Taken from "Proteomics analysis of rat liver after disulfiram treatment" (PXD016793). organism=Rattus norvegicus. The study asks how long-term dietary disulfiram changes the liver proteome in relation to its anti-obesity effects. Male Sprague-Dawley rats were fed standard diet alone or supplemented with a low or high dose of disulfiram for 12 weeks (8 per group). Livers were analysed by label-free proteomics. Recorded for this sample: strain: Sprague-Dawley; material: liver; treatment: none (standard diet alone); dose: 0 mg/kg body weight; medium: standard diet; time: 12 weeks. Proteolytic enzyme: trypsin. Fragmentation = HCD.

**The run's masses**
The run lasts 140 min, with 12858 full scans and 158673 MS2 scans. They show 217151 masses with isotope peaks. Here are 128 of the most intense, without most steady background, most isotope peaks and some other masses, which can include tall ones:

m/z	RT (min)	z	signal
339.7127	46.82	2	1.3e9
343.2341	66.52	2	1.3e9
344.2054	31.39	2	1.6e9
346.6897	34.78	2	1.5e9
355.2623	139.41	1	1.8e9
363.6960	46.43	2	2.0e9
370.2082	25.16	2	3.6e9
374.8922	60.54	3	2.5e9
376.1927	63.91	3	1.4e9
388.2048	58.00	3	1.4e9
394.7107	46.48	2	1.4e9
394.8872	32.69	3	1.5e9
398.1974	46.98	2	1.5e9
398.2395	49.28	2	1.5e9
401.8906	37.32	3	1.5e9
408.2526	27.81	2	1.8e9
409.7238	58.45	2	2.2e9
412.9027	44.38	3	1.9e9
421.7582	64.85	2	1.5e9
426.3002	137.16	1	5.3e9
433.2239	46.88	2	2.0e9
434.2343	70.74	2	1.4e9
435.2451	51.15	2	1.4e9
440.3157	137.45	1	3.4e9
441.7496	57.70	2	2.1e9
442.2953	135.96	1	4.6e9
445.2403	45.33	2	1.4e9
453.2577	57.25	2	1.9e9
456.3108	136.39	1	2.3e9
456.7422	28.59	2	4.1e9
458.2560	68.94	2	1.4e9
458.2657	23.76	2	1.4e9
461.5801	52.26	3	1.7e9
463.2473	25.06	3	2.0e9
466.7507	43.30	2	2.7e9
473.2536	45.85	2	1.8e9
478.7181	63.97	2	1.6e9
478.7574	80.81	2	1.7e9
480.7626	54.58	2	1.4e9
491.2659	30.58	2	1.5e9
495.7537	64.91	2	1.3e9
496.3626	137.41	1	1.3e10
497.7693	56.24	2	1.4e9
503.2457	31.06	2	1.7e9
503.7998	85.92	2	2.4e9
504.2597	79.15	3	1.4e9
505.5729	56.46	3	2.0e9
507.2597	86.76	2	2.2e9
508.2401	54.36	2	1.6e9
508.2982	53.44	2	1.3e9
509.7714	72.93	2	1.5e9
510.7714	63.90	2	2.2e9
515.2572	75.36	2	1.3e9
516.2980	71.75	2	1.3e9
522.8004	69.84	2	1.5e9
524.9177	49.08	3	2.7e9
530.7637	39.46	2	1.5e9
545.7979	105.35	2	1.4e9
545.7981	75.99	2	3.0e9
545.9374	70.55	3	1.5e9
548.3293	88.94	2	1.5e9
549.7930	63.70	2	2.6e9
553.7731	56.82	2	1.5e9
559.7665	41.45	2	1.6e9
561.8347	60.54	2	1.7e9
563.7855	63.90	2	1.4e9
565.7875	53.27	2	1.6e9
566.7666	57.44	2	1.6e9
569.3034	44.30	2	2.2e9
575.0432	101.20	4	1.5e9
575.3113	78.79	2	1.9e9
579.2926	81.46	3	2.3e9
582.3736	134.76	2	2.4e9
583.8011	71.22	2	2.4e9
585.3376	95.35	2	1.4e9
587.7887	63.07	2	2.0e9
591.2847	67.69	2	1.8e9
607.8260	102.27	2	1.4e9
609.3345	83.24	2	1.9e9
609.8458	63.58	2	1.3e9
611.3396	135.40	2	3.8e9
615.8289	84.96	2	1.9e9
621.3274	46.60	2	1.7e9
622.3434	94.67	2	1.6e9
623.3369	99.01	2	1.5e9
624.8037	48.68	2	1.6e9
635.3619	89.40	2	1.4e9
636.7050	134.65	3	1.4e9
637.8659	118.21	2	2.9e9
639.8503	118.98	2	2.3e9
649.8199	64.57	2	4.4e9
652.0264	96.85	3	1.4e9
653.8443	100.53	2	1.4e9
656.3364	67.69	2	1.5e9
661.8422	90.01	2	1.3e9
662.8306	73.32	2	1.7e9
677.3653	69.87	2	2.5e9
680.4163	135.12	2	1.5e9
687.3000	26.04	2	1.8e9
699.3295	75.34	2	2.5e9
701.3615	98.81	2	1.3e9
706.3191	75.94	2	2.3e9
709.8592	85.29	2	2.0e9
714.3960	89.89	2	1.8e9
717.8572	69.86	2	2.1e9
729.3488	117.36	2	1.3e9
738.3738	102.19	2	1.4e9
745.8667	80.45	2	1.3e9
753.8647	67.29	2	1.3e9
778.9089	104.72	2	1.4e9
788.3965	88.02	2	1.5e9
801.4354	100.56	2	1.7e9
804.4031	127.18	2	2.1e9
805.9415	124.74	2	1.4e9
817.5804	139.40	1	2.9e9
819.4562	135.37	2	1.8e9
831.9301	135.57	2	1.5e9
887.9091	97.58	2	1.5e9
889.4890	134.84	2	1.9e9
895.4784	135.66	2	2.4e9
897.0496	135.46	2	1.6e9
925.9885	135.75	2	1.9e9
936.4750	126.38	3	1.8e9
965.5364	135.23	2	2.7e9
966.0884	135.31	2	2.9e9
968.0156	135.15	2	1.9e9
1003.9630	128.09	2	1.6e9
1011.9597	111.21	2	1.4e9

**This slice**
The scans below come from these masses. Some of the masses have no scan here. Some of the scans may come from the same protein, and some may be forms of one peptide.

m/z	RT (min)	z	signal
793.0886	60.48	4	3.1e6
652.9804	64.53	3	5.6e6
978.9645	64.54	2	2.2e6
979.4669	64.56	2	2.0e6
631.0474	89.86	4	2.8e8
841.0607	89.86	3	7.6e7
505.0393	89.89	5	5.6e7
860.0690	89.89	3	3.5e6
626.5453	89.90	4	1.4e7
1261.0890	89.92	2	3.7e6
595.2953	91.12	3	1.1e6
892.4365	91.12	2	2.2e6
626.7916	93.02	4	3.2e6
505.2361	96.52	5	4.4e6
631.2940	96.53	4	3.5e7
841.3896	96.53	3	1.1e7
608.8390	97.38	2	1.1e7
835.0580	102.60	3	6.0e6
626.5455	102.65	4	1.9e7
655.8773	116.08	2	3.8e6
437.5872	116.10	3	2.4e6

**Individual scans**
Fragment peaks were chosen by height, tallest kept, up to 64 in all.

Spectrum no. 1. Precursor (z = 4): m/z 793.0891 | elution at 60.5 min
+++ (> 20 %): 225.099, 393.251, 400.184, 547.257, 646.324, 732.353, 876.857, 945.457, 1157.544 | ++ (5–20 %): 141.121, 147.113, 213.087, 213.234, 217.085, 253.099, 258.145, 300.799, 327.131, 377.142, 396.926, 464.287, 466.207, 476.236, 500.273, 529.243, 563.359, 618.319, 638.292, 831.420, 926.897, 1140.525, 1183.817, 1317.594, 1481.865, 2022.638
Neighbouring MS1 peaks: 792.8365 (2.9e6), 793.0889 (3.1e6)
Best hit: HSLEGNPRDEEEDEDVC[Carbamidomethyl]PDNVNAAAEEK isolated at M+1 (confidence 90%)
Protein: Cationic amino acid transporter 2 (Slc7a2, B5D5N9)
Identified fragments: y1 at 147.113, y4 at 476.236, y6 at 618.319, y7 at 732.353, y8 at 831.420, y9 at 945.457, y11 at 1157.544, y12 at 1317.594, b2 at 225.099, b6 at 638.292, b15^2 at 876.857, y2-H2O at 258.145, y11-NH3 at 1140.525, int PD at 213.087, int PDN at 327.131

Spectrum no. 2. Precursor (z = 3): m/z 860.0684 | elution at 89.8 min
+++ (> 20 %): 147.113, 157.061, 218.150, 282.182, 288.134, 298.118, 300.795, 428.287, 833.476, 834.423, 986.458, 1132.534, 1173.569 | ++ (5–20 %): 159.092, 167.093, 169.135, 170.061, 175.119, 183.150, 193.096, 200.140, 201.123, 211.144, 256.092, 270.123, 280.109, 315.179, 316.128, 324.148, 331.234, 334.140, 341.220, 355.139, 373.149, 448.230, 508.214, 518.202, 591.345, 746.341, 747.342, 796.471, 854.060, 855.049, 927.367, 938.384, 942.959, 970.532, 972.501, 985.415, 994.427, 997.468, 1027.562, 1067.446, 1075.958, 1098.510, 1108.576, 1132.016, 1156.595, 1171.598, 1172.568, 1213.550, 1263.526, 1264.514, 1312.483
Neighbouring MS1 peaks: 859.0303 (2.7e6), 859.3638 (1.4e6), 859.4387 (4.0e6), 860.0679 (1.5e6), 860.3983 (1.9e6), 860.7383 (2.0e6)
Best hit: EWGYASHNGPEH[Carbamidomethyl]WHELYPIAK (confidence 50%); EWGYASH[Carbamidomethyl]NGPEHWHELYPIAK (confidence 15%)
The site of the modification is ambiguous.
Protein: Carbonic anhydrase 3 (Ca3, P14141), if the peptide is right
Identified fragments for the first candidate: y1 at 147.113, y2 at 218.150, y3 at 331.234, y4 at 428.287, y5 at 591.345, y7 at 833.476, y8 at 970.532, y15^2 at 942.959, b2 at 316.128, b3 at 373.149, b16^2 at 994.427, b17^2 at 1075.958, y2-H2O at 200.140, y2-NH3 at 201.123, b2-H2O at 298.118, b3-H2O at 355.139, b4-H2O at 518.202, b8-H2O at 927.367, b16-H2O^2 at 985.415, b17-NH3^2 at 1067.446, a2 at 288.134, prec-H2O^3 at 854.060, int PI-CO at 183.150, int PI at 211.144, int PIA at 282.182, int WH at 324.148, imm(W) at 159.092

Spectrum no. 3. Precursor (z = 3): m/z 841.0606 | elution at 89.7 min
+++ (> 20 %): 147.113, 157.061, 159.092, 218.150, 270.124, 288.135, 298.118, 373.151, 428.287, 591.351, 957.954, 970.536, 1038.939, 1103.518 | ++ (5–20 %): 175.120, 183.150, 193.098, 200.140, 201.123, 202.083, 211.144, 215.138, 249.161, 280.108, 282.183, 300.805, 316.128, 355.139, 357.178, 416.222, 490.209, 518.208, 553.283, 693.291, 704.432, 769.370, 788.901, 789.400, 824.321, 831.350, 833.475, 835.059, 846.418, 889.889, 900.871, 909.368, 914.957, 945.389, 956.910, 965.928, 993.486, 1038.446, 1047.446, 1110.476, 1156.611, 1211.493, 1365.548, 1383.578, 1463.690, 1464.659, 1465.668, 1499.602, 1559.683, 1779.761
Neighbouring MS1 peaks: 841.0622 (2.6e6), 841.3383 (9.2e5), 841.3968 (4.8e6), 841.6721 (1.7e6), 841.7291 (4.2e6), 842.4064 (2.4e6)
Best hit: EWGYASHNGPEHWHELYPIAK (confidence 99%)
Protein: Carbonic anhydrase 3 (Ca3, P14141)
Identified fragments: y1 at 147.113, y2 at 218.150, y4 at 428.287, y5 at 591.351, y6 at 704.432, y7 at 833.475, y8 at 970.536, y9 at 1156.611, y13^2 at 788.901, y16^2 at 957.954, y17^2 at 993.486, y19^2 at 1103.518, b2 at 316.128, b3 at 373.151, b7 at 831.350, b8 at 945.389, b12 at 1365.548, b15^2 at 909.368, b16^2 at 965.928, b17^2 at 1047.446, y2-H2O at 200.140, y2-NH3 at 201.123, b2-H2O at 298.118, b3-H2O at 355.139, b4-H2O at 518.208, b11-NH3 at 1211.493, b15-NH3^2 at 900.871, b16-H2O^2 at 956.910, b17-H2O^2 at 1038.446, b17-NH3^2 at 1038.939, a2 at 288.135, prec-H2O^3 at 835.059, int PI-CO at 183.150, int PI at 211.144, int PIA at 282.183, imm(W) at 159.092, y13^2+i at 789.400

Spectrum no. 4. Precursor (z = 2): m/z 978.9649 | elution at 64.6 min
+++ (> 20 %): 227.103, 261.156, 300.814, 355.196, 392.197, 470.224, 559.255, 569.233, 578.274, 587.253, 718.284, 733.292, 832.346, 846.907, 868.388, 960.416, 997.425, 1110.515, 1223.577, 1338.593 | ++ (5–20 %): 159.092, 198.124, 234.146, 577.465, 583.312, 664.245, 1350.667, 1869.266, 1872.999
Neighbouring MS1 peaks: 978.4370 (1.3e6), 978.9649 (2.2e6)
Best hit: YTPEKDILESC[Carbamidomethyl]TNATSK (confidence 90%)
Protein: Cationic amino acid transporter 2 (Slc7a2, B5D5N9)
Identified fragments: y2 at 234.146, y8 at 868.388, y9 at 997.425, y10 at 1110.515, y11 at 1223.577, y15^2 at 846.907, int PEK at 355.196, int PEKD at 470.224, int PEKDI at 583.312

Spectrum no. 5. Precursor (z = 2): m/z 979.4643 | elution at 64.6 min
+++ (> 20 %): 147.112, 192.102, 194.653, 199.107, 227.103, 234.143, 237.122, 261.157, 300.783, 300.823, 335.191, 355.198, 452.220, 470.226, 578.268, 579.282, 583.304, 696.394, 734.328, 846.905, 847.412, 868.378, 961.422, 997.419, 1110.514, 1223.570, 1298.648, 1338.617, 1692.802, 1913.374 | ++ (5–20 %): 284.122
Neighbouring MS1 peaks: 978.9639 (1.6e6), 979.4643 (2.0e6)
Best hit: YTPEKDILESC[Carbamidomethyl]TNATSK isolated at M+1 (confidence 99%)
Protein: Cationic amino acid transporter 2 (Slc7a2, B5D5N9)
Identified fragments: y1 at 147.112, y2 at 234.143, y3 at 335.191, y8 at 868.378, y9 at 997.419, y10 at 1110.514, y12 at 1338.617, y15 at 1692.802, y15^2 at 846.905, b6 at 734.328, b7 at 847.412, a2 at 237.122, int TP at 199.107, int PE at 227.103, int PEK at 355.198, int PEKDI at 583.304, int PEKDIL at 696.394

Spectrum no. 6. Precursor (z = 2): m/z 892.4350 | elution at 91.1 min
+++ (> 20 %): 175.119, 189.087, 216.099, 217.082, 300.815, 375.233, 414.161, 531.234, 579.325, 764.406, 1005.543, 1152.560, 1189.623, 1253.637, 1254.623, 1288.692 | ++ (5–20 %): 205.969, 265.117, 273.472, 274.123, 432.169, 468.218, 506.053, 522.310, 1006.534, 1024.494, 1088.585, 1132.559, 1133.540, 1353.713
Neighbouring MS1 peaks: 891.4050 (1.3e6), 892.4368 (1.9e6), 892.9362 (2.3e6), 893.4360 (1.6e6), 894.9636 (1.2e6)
Best hit: SESQVTM[Oxidation]LQGQGFSLR (confidence 99%)
Protein: Cationic amino acid transporter 2 (Slc7a2, B5D5N9)
Identified fragments: y1 at 175.119, y3 at 375.233, y4 at 522.310, y5 at 579.325, y7 at 764.406, y9 at 1005.543, y11 at 1253.637, b2 at 217.082, b4 at 432.169, b5 at 531.234, y10-CH4SO at 1088.585, y12-CH4SO at 1288.692, b4-H2O at 414.161, a2 at 189.087, int SQ at 216.099

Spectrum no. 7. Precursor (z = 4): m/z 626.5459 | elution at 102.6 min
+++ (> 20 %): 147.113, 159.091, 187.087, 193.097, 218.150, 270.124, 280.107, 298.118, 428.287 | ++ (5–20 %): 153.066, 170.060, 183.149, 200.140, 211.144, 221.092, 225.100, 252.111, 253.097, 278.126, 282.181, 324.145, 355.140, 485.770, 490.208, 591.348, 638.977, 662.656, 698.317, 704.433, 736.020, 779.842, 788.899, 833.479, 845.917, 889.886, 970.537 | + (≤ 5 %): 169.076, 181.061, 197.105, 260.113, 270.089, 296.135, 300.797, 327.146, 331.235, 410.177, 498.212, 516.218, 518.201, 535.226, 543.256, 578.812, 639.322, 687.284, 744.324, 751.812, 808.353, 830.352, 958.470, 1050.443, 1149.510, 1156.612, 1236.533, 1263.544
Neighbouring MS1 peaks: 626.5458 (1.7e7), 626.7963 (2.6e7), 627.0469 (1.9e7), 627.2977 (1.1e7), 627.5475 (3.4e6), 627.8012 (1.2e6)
Against scan 3, the neutral mass is about 18.01 Da lighter. Recurring here: that scan's y2, y4, y5, y6, y7, y8, y9 and y13^2. Moved by the same mass: that scan's b2 to 298.118, b3 to 355.140.
Best hit: [Glu->pyro-Glu]-EWGYASHNGPEHWHELYPIAK (confidence 70%)
Protein: Carbonic anhydrase 3 (Ca3, P14141), if the peptide is right
Identified fragments: y1 at 147.113, y2 at 218.150, y3 at 331.235, y4 at 428.287, y5 at 591.348, y6 at 704.433, y7 at 833.479, y8 at 970.537, y8^2 at 485.770, y9 at 1156.612, y9^2 at 578.812, y13^2 at 788.899, y14^2 at 845.917, y16^3 at 638.977, y17^3 at 662.656, y19^3 at 736.020, b2 at 298.118, b3 at 355.140, b4 at 518.201, y2-H2O at 200.140, b2-H2O at 280.107, a2 at 270.124, a3 at 327.146, a4 at 490.208, int PI-CO at 183.149, int GY-CO at 193.097, int SH-CO at 197.105, int PI at 211.144, int GY at 221.092, int SH at 225.100, int HN at 252.111, int ASH-H2O at 278.126, int PIA at 282.181, int ASH at 296.135, int HW at 324.145, int ASHN at 410.177, int HELY at 543.256, imm(W) at 159.091

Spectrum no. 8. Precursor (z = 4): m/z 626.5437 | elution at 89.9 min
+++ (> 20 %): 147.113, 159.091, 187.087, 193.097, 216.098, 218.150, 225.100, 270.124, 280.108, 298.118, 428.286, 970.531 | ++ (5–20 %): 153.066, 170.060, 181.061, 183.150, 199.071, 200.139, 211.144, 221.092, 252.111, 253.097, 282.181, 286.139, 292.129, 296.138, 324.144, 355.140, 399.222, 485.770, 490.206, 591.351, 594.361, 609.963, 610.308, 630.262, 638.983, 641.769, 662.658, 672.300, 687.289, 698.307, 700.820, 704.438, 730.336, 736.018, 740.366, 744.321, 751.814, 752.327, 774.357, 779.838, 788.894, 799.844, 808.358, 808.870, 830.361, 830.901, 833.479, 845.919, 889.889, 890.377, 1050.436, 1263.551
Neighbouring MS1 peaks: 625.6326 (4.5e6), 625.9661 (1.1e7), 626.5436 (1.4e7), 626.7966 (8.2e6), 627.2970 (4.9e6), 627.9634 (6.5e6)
Against scan 3, the neutral mass is about 18.01 Da lighter. Recurring here: scan 3's y1, y2, y4, y5, y6, y7, y8 and y13^2. Shifted by that mass: scan 3's b2 to 298.118, b3 to 355.140.
Best hit: [Glu->pyro-Glu]-EWGYASHNGPEHWHELYPIAK (confidence 70%)
Protein: Carbonic anhydrase 3 (Ca3, P14141), if the peptide is right
Identified fragments: y1 at 147.113, y2 at 218.150, y4 at 428.286, y5 at 591.351, y6 at 704.438, y7 at 833.479, y8 at 970.531, y8^2 at 485.770, y13^2 at 788.894, y14^2 at 845.919, y15^3 at 609.963, y16^3 at 638.983, y17^3 at 662.658, y19^3 at 736.018, b2 at 298.118, b3 at 355.140, y2-H2O at 200.139, b2-H2O at 280.108, a2 at 270.124, int PI-CO at 183.150, int GY-CO at 193.097, int PI at 211.144, int GY at 221.092, int SH at 225.100, int HN at 252.111, int PIA at 282.181, int GYA at 292.129, int ASH at 296.138, int HW at 324.144, imm(W) at 159.091

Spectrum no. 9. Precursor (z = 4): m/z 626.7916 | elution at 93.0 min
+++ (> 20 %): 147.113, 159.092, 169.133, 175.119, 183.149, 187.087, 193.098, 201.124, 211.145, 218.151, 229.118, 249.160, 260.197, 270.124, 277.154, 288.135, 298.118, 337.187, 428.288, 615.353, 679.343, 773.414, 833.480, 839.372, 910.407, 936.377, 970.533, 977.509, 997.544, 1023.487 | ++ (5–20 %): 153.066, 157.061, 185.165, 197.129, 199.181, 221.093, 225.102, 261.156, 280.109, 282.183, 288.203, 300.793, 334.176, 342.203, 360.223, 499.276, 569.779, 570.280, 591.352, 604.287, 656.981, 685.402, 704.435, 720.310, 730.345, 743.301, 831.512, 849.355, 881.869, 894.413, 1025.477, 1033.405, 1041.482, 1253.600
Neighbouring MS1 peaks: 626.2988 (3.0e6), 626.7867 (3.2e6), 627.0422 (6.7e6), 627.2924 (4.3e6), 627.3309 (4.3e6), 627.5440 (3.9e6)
Compared with scan 3, the neutral mass is about 17.02 Da lighter. Shared peaks include scan 3's y1, y2, y4, y5, y6, y7 and y8.
Best hit: EWGYASHN[Ammonia-loss]GPEHWHELYPIAK (confidence 60%)
Protein: Carbonic anhydrase 3 (Ca3, P14141), if the peptide is right
Identified fragments: y1 at 147.113, y2 at 218.151, y4 at 428.288, y5 at 591.352, y6 at 704.435, y7 at 833.480, y8 at 970.533, y15^3 at 604.287, y17^3 at 656.981, y19^3 at 730.345, y2-NH3 at 201.124, b2-H2O at 298.118, a2 at 288.135, int PIA at 282.183, imm(W) at 159.092

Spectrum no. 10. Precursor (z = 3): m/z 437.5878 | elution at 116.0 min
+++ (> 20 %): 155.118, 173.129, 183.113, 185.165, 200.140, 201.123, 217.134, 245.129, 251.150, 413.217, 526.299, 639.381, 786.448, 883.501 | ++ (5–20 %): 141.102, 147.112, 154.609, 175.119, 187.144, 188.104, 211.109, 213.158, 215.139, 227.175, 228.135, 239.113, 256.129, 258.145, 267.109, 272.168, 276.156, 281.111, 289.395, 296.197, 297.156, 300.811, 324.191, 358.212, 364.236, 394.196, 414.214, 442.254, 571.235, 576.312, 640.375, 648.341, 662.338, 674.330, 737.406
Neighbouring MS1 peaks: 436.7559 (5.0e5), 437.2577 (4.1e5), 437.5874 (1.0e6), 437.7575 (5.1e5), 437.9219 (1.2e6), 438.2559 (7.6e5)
Best hit: NLSLPFILHEK (confidence 99%)
Protein: Cationic amino acid transporter 2 (Slc7a2, B5D5N9)
Identified fragments: y1 at 147.112, y2 at 276.156, y3 at 413.217, y4 at 526.299, y5 at 639.381, y6 at 786.448, y7 at 883.501, y7^2 at 442.254, b2 at 228.135, y2-H2O at 258.145, b2-NH3 at 211.109, b3-H2O at 297.156, a2 at 200.140, int LS-CO at 173.129, int LS-H2O at 183.113, int LS at 201.123, int PF-CO at 217.134, int IL at 227.175, int HE-CO at 239.113, int PF at 245.129, int LH at 251.150, int HE at 267.109, int LPF at 358.212, int ILH at 364.236

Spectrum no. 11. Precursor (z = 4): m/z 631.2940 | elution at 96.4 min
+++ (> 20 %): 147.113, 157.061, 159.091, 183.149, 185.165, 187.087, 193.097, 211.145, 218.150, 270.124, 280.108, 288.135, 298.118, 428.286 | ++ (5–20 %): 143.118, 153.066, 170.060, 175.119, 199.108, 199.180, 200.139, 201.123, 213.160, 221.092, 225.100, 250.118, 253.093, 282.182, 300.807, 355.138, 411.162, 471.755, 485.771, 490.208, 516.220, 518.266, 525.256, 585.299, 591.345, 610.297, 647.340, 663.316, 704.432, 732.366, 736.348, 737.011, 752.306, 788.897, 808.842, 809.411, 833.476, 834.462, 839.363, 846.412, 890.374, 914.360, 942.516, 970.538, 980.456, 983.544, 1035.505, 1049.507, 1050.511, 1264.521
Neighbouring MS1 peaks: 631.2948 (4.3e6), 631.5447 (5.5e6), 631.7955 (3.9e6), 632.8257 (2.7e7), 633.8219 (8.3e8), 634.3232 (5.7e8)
Compared with scan 3, this peptide measures about 0.99 Da heavier. Recurring here: that scan's y1, y2, y4, y5, y6, y7, y8 and y13^2.
Best hit: EWGYASHN[Deamidated]GPEHWHELYPIAK (confidence 98%)
Protein: Carbonic anhydrase 3 (Ca3, P14141)
Identified fragments: y1 at 147.113, y2 at 218.150, y4 at 428.286, y5 at 591.345, y6 at 704.432, y7 at 833.476, y8 at 970.538, y8^2 at 485.771, y10^2 at 647.340, y13^2 at 788.897, y14^2 at 846.412, y15^3 at 610.297, y19^3 at 736.348, y2-H2O at 200.139, y2-NH3 at 201.123, b2-H2O at 298.118, b3-H2O at 355.138, a2 at 288.135, int PIA at 282.182, int ASHN[Deamidated] at 411.162, imm(W) at 159.091

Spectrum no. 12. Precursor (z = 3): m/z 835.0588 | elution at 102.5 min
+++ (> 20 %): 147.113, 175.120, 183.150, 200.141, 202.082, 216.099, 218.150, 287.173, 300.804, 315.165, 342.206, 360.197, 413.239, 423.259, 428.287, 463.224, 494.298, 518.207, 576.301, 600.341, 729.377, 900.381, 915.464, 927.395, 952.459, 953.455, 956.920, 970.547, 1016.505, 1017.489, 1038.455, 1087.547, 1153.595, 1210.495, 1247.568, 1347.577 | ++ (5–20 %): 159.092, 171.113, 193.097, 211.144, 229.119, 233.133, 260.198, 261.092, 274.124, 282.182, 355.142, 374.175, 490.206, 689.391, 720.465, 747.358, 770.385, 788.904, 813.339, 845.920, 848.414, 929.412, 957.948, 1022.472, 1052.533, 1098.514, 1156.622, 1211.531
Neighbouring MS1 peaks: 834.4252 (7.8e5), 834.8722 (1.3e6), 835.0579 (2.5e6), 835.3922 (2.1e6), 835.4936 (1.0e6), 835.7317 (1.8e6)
Compared with scan 3, this peptide measures about 18.01 Da lighter. The peaks in common include scan 3's y1, y2, y4, y8, y9, y13^2 and y16^2. Moved by the same mass, divided by the ion's charge: scan 3's b3 to 355.142, b7 to 813.339, b8 to 927.395, b15^2 to 900.381, b16^2 to 956.920.
Best hit: [Glu->pyro-Glu]-EWGYASHNGPEHWHELYPIAK (confidence 70%)
Protein: Carbonic anhydrase 3 (Ca3, P14141), if the peptide is right
Identified fragments: y1 at 147.113, y2 at 218.150, y4 at 428.287, y8 at 970.547, y9 at 1156.622, y13^2 at 788.904, y14^2 at 845.920, y16^2 at 957.948, b3 at 355.142, b4 at 518.207, b7 at 813.339, b8 at 927.395, b11 at 1210.495, b12 at 1347.577, b15^2 at 900.381, b16^2 at 956.920, b17^2 at 1038.455, y2-H2O at 200.141, int PIA at 282.182, imm(W) at 159.092

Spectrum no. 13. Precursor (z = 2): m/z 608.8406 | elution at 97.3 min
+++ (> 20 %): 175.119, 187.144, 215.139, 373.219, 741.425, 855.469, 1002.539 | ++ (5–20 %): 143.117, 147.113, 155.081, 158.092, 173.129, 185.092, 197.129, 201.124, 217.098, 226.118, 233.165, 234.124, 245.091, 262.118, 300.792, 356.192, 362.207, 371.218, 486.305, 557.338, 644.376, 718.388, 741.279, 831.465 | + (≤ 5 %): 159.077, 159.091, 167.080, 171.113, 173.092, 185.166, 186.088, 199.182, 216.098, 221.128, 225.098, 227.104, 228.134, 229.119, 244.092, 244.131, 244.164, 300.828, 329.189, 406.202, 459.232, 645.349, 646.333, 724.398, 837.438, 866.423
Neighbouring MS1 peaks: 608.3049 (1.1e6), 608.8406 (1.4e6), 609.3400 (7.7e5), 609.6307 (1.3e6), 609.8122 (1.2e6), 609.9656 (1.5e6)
Best hit: TLFNPSALPTR (confidence 99%)
Protein: Cationic amino acid transporter 2 (Slc7a2, B5D5N9)
Identified fragments: y1 at 175.119, y3 at 373.219, y4 at 486.305, y5 at 557.338, y6 at 644.376, y7 at 741.425, y7^2 at 371.218, y8 at 855.469, y9 at 1002.539, b2 at 215.139, b3 at 362.207, y1-NH3 at 158.092, y3-NH3 at 356.192, y7-NH3 at 724.398, b2-H2O at 197.129, a2 at 187.144, int SA at 159.077, int PS-H2O at 167.080, int PS at 185.092, int FN-CO at 234.124, int FN at 262.118

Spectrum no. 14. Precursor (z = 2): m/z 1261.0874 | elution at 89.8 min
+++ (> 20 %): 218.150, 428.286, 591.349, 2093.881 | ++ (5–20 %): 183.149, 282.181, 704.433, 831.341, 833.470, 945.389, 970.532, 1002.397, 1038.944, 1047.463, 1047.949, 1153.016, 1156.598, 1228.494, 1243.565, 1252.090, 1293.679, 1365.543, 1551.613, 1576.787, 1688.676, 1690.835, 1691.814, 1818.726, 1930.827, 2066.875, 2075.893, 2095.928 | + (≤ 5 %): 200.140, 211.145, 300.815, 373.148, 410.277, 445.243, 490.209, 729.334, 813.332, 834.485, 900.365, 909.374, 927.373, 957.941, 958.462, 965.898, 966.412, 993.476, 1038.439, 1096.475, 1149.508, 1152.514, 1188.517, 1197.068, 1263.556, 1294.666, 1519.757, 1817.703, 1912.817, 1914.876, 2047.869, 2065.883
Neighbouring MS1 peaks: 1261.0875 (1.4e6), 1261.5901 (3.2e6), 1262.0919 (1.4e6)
The same neutral mass as scan 3, at another charge and at about the same time. Recurring here: scan 3's y2, y4, y5, y6, y7, y8, y9 and y17^2.
Best hit: EWGYASHNGPEHWHELYPIAK (confidence 99%)
Protein: Carbonic anhydrase 3 (Ca3, P14141)
Identified fragments: y2 at 218.150, y4 at 428.286, y5 at 591.349, y6 at 704.433, y7 at 833.470, y8 at 970.532, y9 at 1156.598, y10 at 1293.679, y12 at 1519.757, y13 at 1576.787, y14 at 1690.835, y17^2 at 993.476, b3 at 373.148, b7 at 831.341, b8 at 945.389, b9 at 1002.397, b11 at 1228.494, b12 at 1365.543, b13 at 1551.613, b14 at 1688.676, b15^2 at 909.374, b16 at 1930.827, b16^2 at 965.898, b17 at 2093.881, b17^2 at 1047.463, b19^2 at 1152.514, y2-H2O at 200.140, y4-H2O at 410.277, b7-H2O at 813.332, b8-H2O at 927.373, b15-H2O^2 at 900.365, b16-H2O at 1912.817, b17-H2O at 2075.893, b17-H2O^2 at 1038.439, b17-NH3^2 at 1038.944, a17 at 2065.883, prec-H2O^2 at 1252.090, int PI-CO at 183.149, int PI at 211.145, int PIA at 282.181, int YPIA at 445.243, a17+i at 2066.875

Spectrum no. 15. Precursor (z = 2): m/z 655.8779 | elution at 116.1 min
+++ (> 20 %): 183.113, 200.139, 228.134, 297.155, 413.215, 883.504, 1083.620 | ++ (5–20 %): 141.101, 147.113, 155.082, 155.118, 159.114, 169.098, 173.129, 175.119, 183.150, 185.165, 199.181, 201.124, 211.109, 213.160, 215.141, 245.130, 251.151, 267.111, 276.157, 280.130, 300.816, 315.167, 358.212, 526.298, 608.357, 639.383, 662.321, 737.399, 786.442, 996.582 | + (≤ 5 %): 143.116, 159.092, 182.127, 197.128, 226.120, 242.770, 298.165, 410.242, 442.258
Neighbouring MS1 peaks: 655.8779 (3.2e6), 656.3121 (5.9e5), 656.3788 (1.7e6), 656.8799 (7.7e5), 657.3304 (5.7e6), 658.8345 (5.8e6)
The same neutral mass as scan 10, at another charge and at about the same time. The peaks in common include that scan's y1, y2, y3, y4, y5, y6, y7 and y7^2.
Best hit: NLSLPFILHEK (confidence 99%)
Protein: Cationic amino acid transporter 2 (Slc7a2, B5D5N9)
Identified fragments: y1 at 147.113, y2 at 276.157, y3 at 413.215, y4 at 526.298, y5 at 639.383, y6 at 786.442, y7 at 883.504, y7^2 at 442.258, y8 at 996.582, y9 at 1083.620, b2 at 228.134, b3 at 315.167, b2-NH3 at 211.109, b3-H2O at 297.155, b4-H2O at 410.242, a2 at 200.139, int LS-CO at 173.129, int LS-H2O at 183.113, int LS at 201.124, int PF at 245.130, int LH at 251.151, int HE at 267.111, int LPF at 358.212, int PFILH at 608.357, int PFILHE at 737.399

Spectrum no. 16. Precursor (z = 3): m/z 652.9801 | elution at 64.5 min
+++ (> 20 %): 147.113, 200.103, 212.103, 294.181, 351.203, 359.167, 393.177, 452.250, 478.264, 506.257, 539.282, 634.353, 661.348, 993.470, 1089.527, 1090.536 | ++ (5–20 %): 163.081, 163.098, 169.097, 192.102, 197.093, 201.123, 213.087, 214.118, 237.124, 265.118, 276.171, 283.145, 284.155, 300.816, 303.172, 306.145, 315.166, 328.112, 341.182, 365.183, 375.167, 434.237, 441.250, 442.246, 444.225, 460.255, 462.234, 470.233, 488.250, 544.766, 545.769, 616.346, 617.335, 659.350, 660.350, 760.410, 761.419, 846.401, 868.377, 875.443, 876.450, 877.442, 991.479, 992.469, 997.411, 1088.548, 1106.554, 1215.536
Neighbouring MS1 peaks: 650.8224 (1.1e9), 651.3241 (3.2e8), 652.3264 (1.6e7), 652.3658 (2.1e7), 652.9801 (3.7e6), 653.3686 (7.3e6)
Best hit: YTPEKDILESC[Carbamidomethyl]TNATSK (confidence 90%)
Protein: Cationic amino acid transporter 2 (Slc7a2, B5D5N9)
Identified fragments: y1 at 147.113, y8 at 868.377, y9 at 997.411, b2 at 265.118, b9 at 1089.527, a2 at 237.124
Apparently also in the isolation window: AQIFANSVDNAR (2+), giving b2 at 200.103, b4 at 460.255, y8 at 846.401, y9 at 993.470, y10 at 1106.554

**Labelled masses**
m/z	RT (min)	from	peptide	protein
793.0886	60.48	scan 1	HSLEGNPRDEEEDEDVC[Carbamidomethyl]PDNVNAAAEEK isolated at M+1	Slc7a2
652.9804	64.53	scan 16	YTPEKDILESC[Carbamidomethyl]TNATSK	Slc7a2
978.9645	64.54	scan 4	YTPEKDILESC[Carbamidomethyl]TNATSK	Slc7a2
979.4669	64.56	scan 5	YTPEKDILESC[Carbamidomethyl]TNATSK isolated at M+1	Slc7a2
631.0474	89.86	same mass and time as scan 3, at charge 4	EWGYASHNGPEHWHELYPIAK	Ca3
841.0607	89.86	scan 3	EWGYASHNGPEHWHELYPIAK	Ca3
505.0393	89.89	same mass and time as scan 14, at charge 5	EWGYASHNGPEHWHELYPIAK	Ca3
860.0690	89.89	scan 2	EWGYASHNGPEH[Carbamidomethyl]WHELYPIAK (only a guess)	Ca3, if the peptide is right
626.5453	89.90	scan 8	[Glu->pyro-Glu]-EWGYASHNGPEHWHELYPIAK (uncertain)	Ca3, if the peptide is right
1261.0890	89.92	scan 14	EWGYASHNGPEHWHELYPIAK	Ca3
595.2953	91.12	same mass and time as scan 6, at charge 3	SESQVTM[Oxidation]LQGQGFSLR	Slc7a2
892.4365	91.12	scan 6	SESQVTM[Oxidation]LQGQGFSLR	Slc7a2
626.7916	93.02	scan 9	EWGYASHN[Ammonia-loss]GPEHWHELYPIAK (uncertain)	Ca3, if the peptide is right
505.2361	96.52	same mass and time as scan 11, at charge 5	EWGYASHN[Deamidated]GPEHWHELYPIAK	Ca3
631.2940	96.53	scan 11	EWGYASHN[Deamidated]GPEHWHELYPIAK	Ca3
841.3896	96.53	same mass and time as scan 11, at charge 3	EWGYASHN[Deamidated]GPEHWHELYPIAK	Ca3
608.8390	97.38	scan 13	TLFNPSALPTR	Slc7a2
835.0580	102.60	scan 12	[Glu->pyro-Glu]-EWGYASHNGPEHWHELYPIAK (uncertain)	Ca3, if the peptide is right
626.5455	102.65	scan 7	[Glu->pyro-Glu]-EWGYASHNGPEHWHELYPIAK (uncertain)	Ca3, if the peptide is right
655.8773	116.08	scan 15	NLSLPFILHEK	Slc7a2
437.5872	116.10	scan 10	NLSLPFILHEK	Slc7a2

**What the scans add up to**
- Scans 1, 4, 5, 6, 10, 13, 15 and 16: 5 peptides of Cationic amino acid transporter 2 (Slc7a2, B5D5N9). These scans cover residues 444-487, 604-631 and 643-653 of its 657 residues.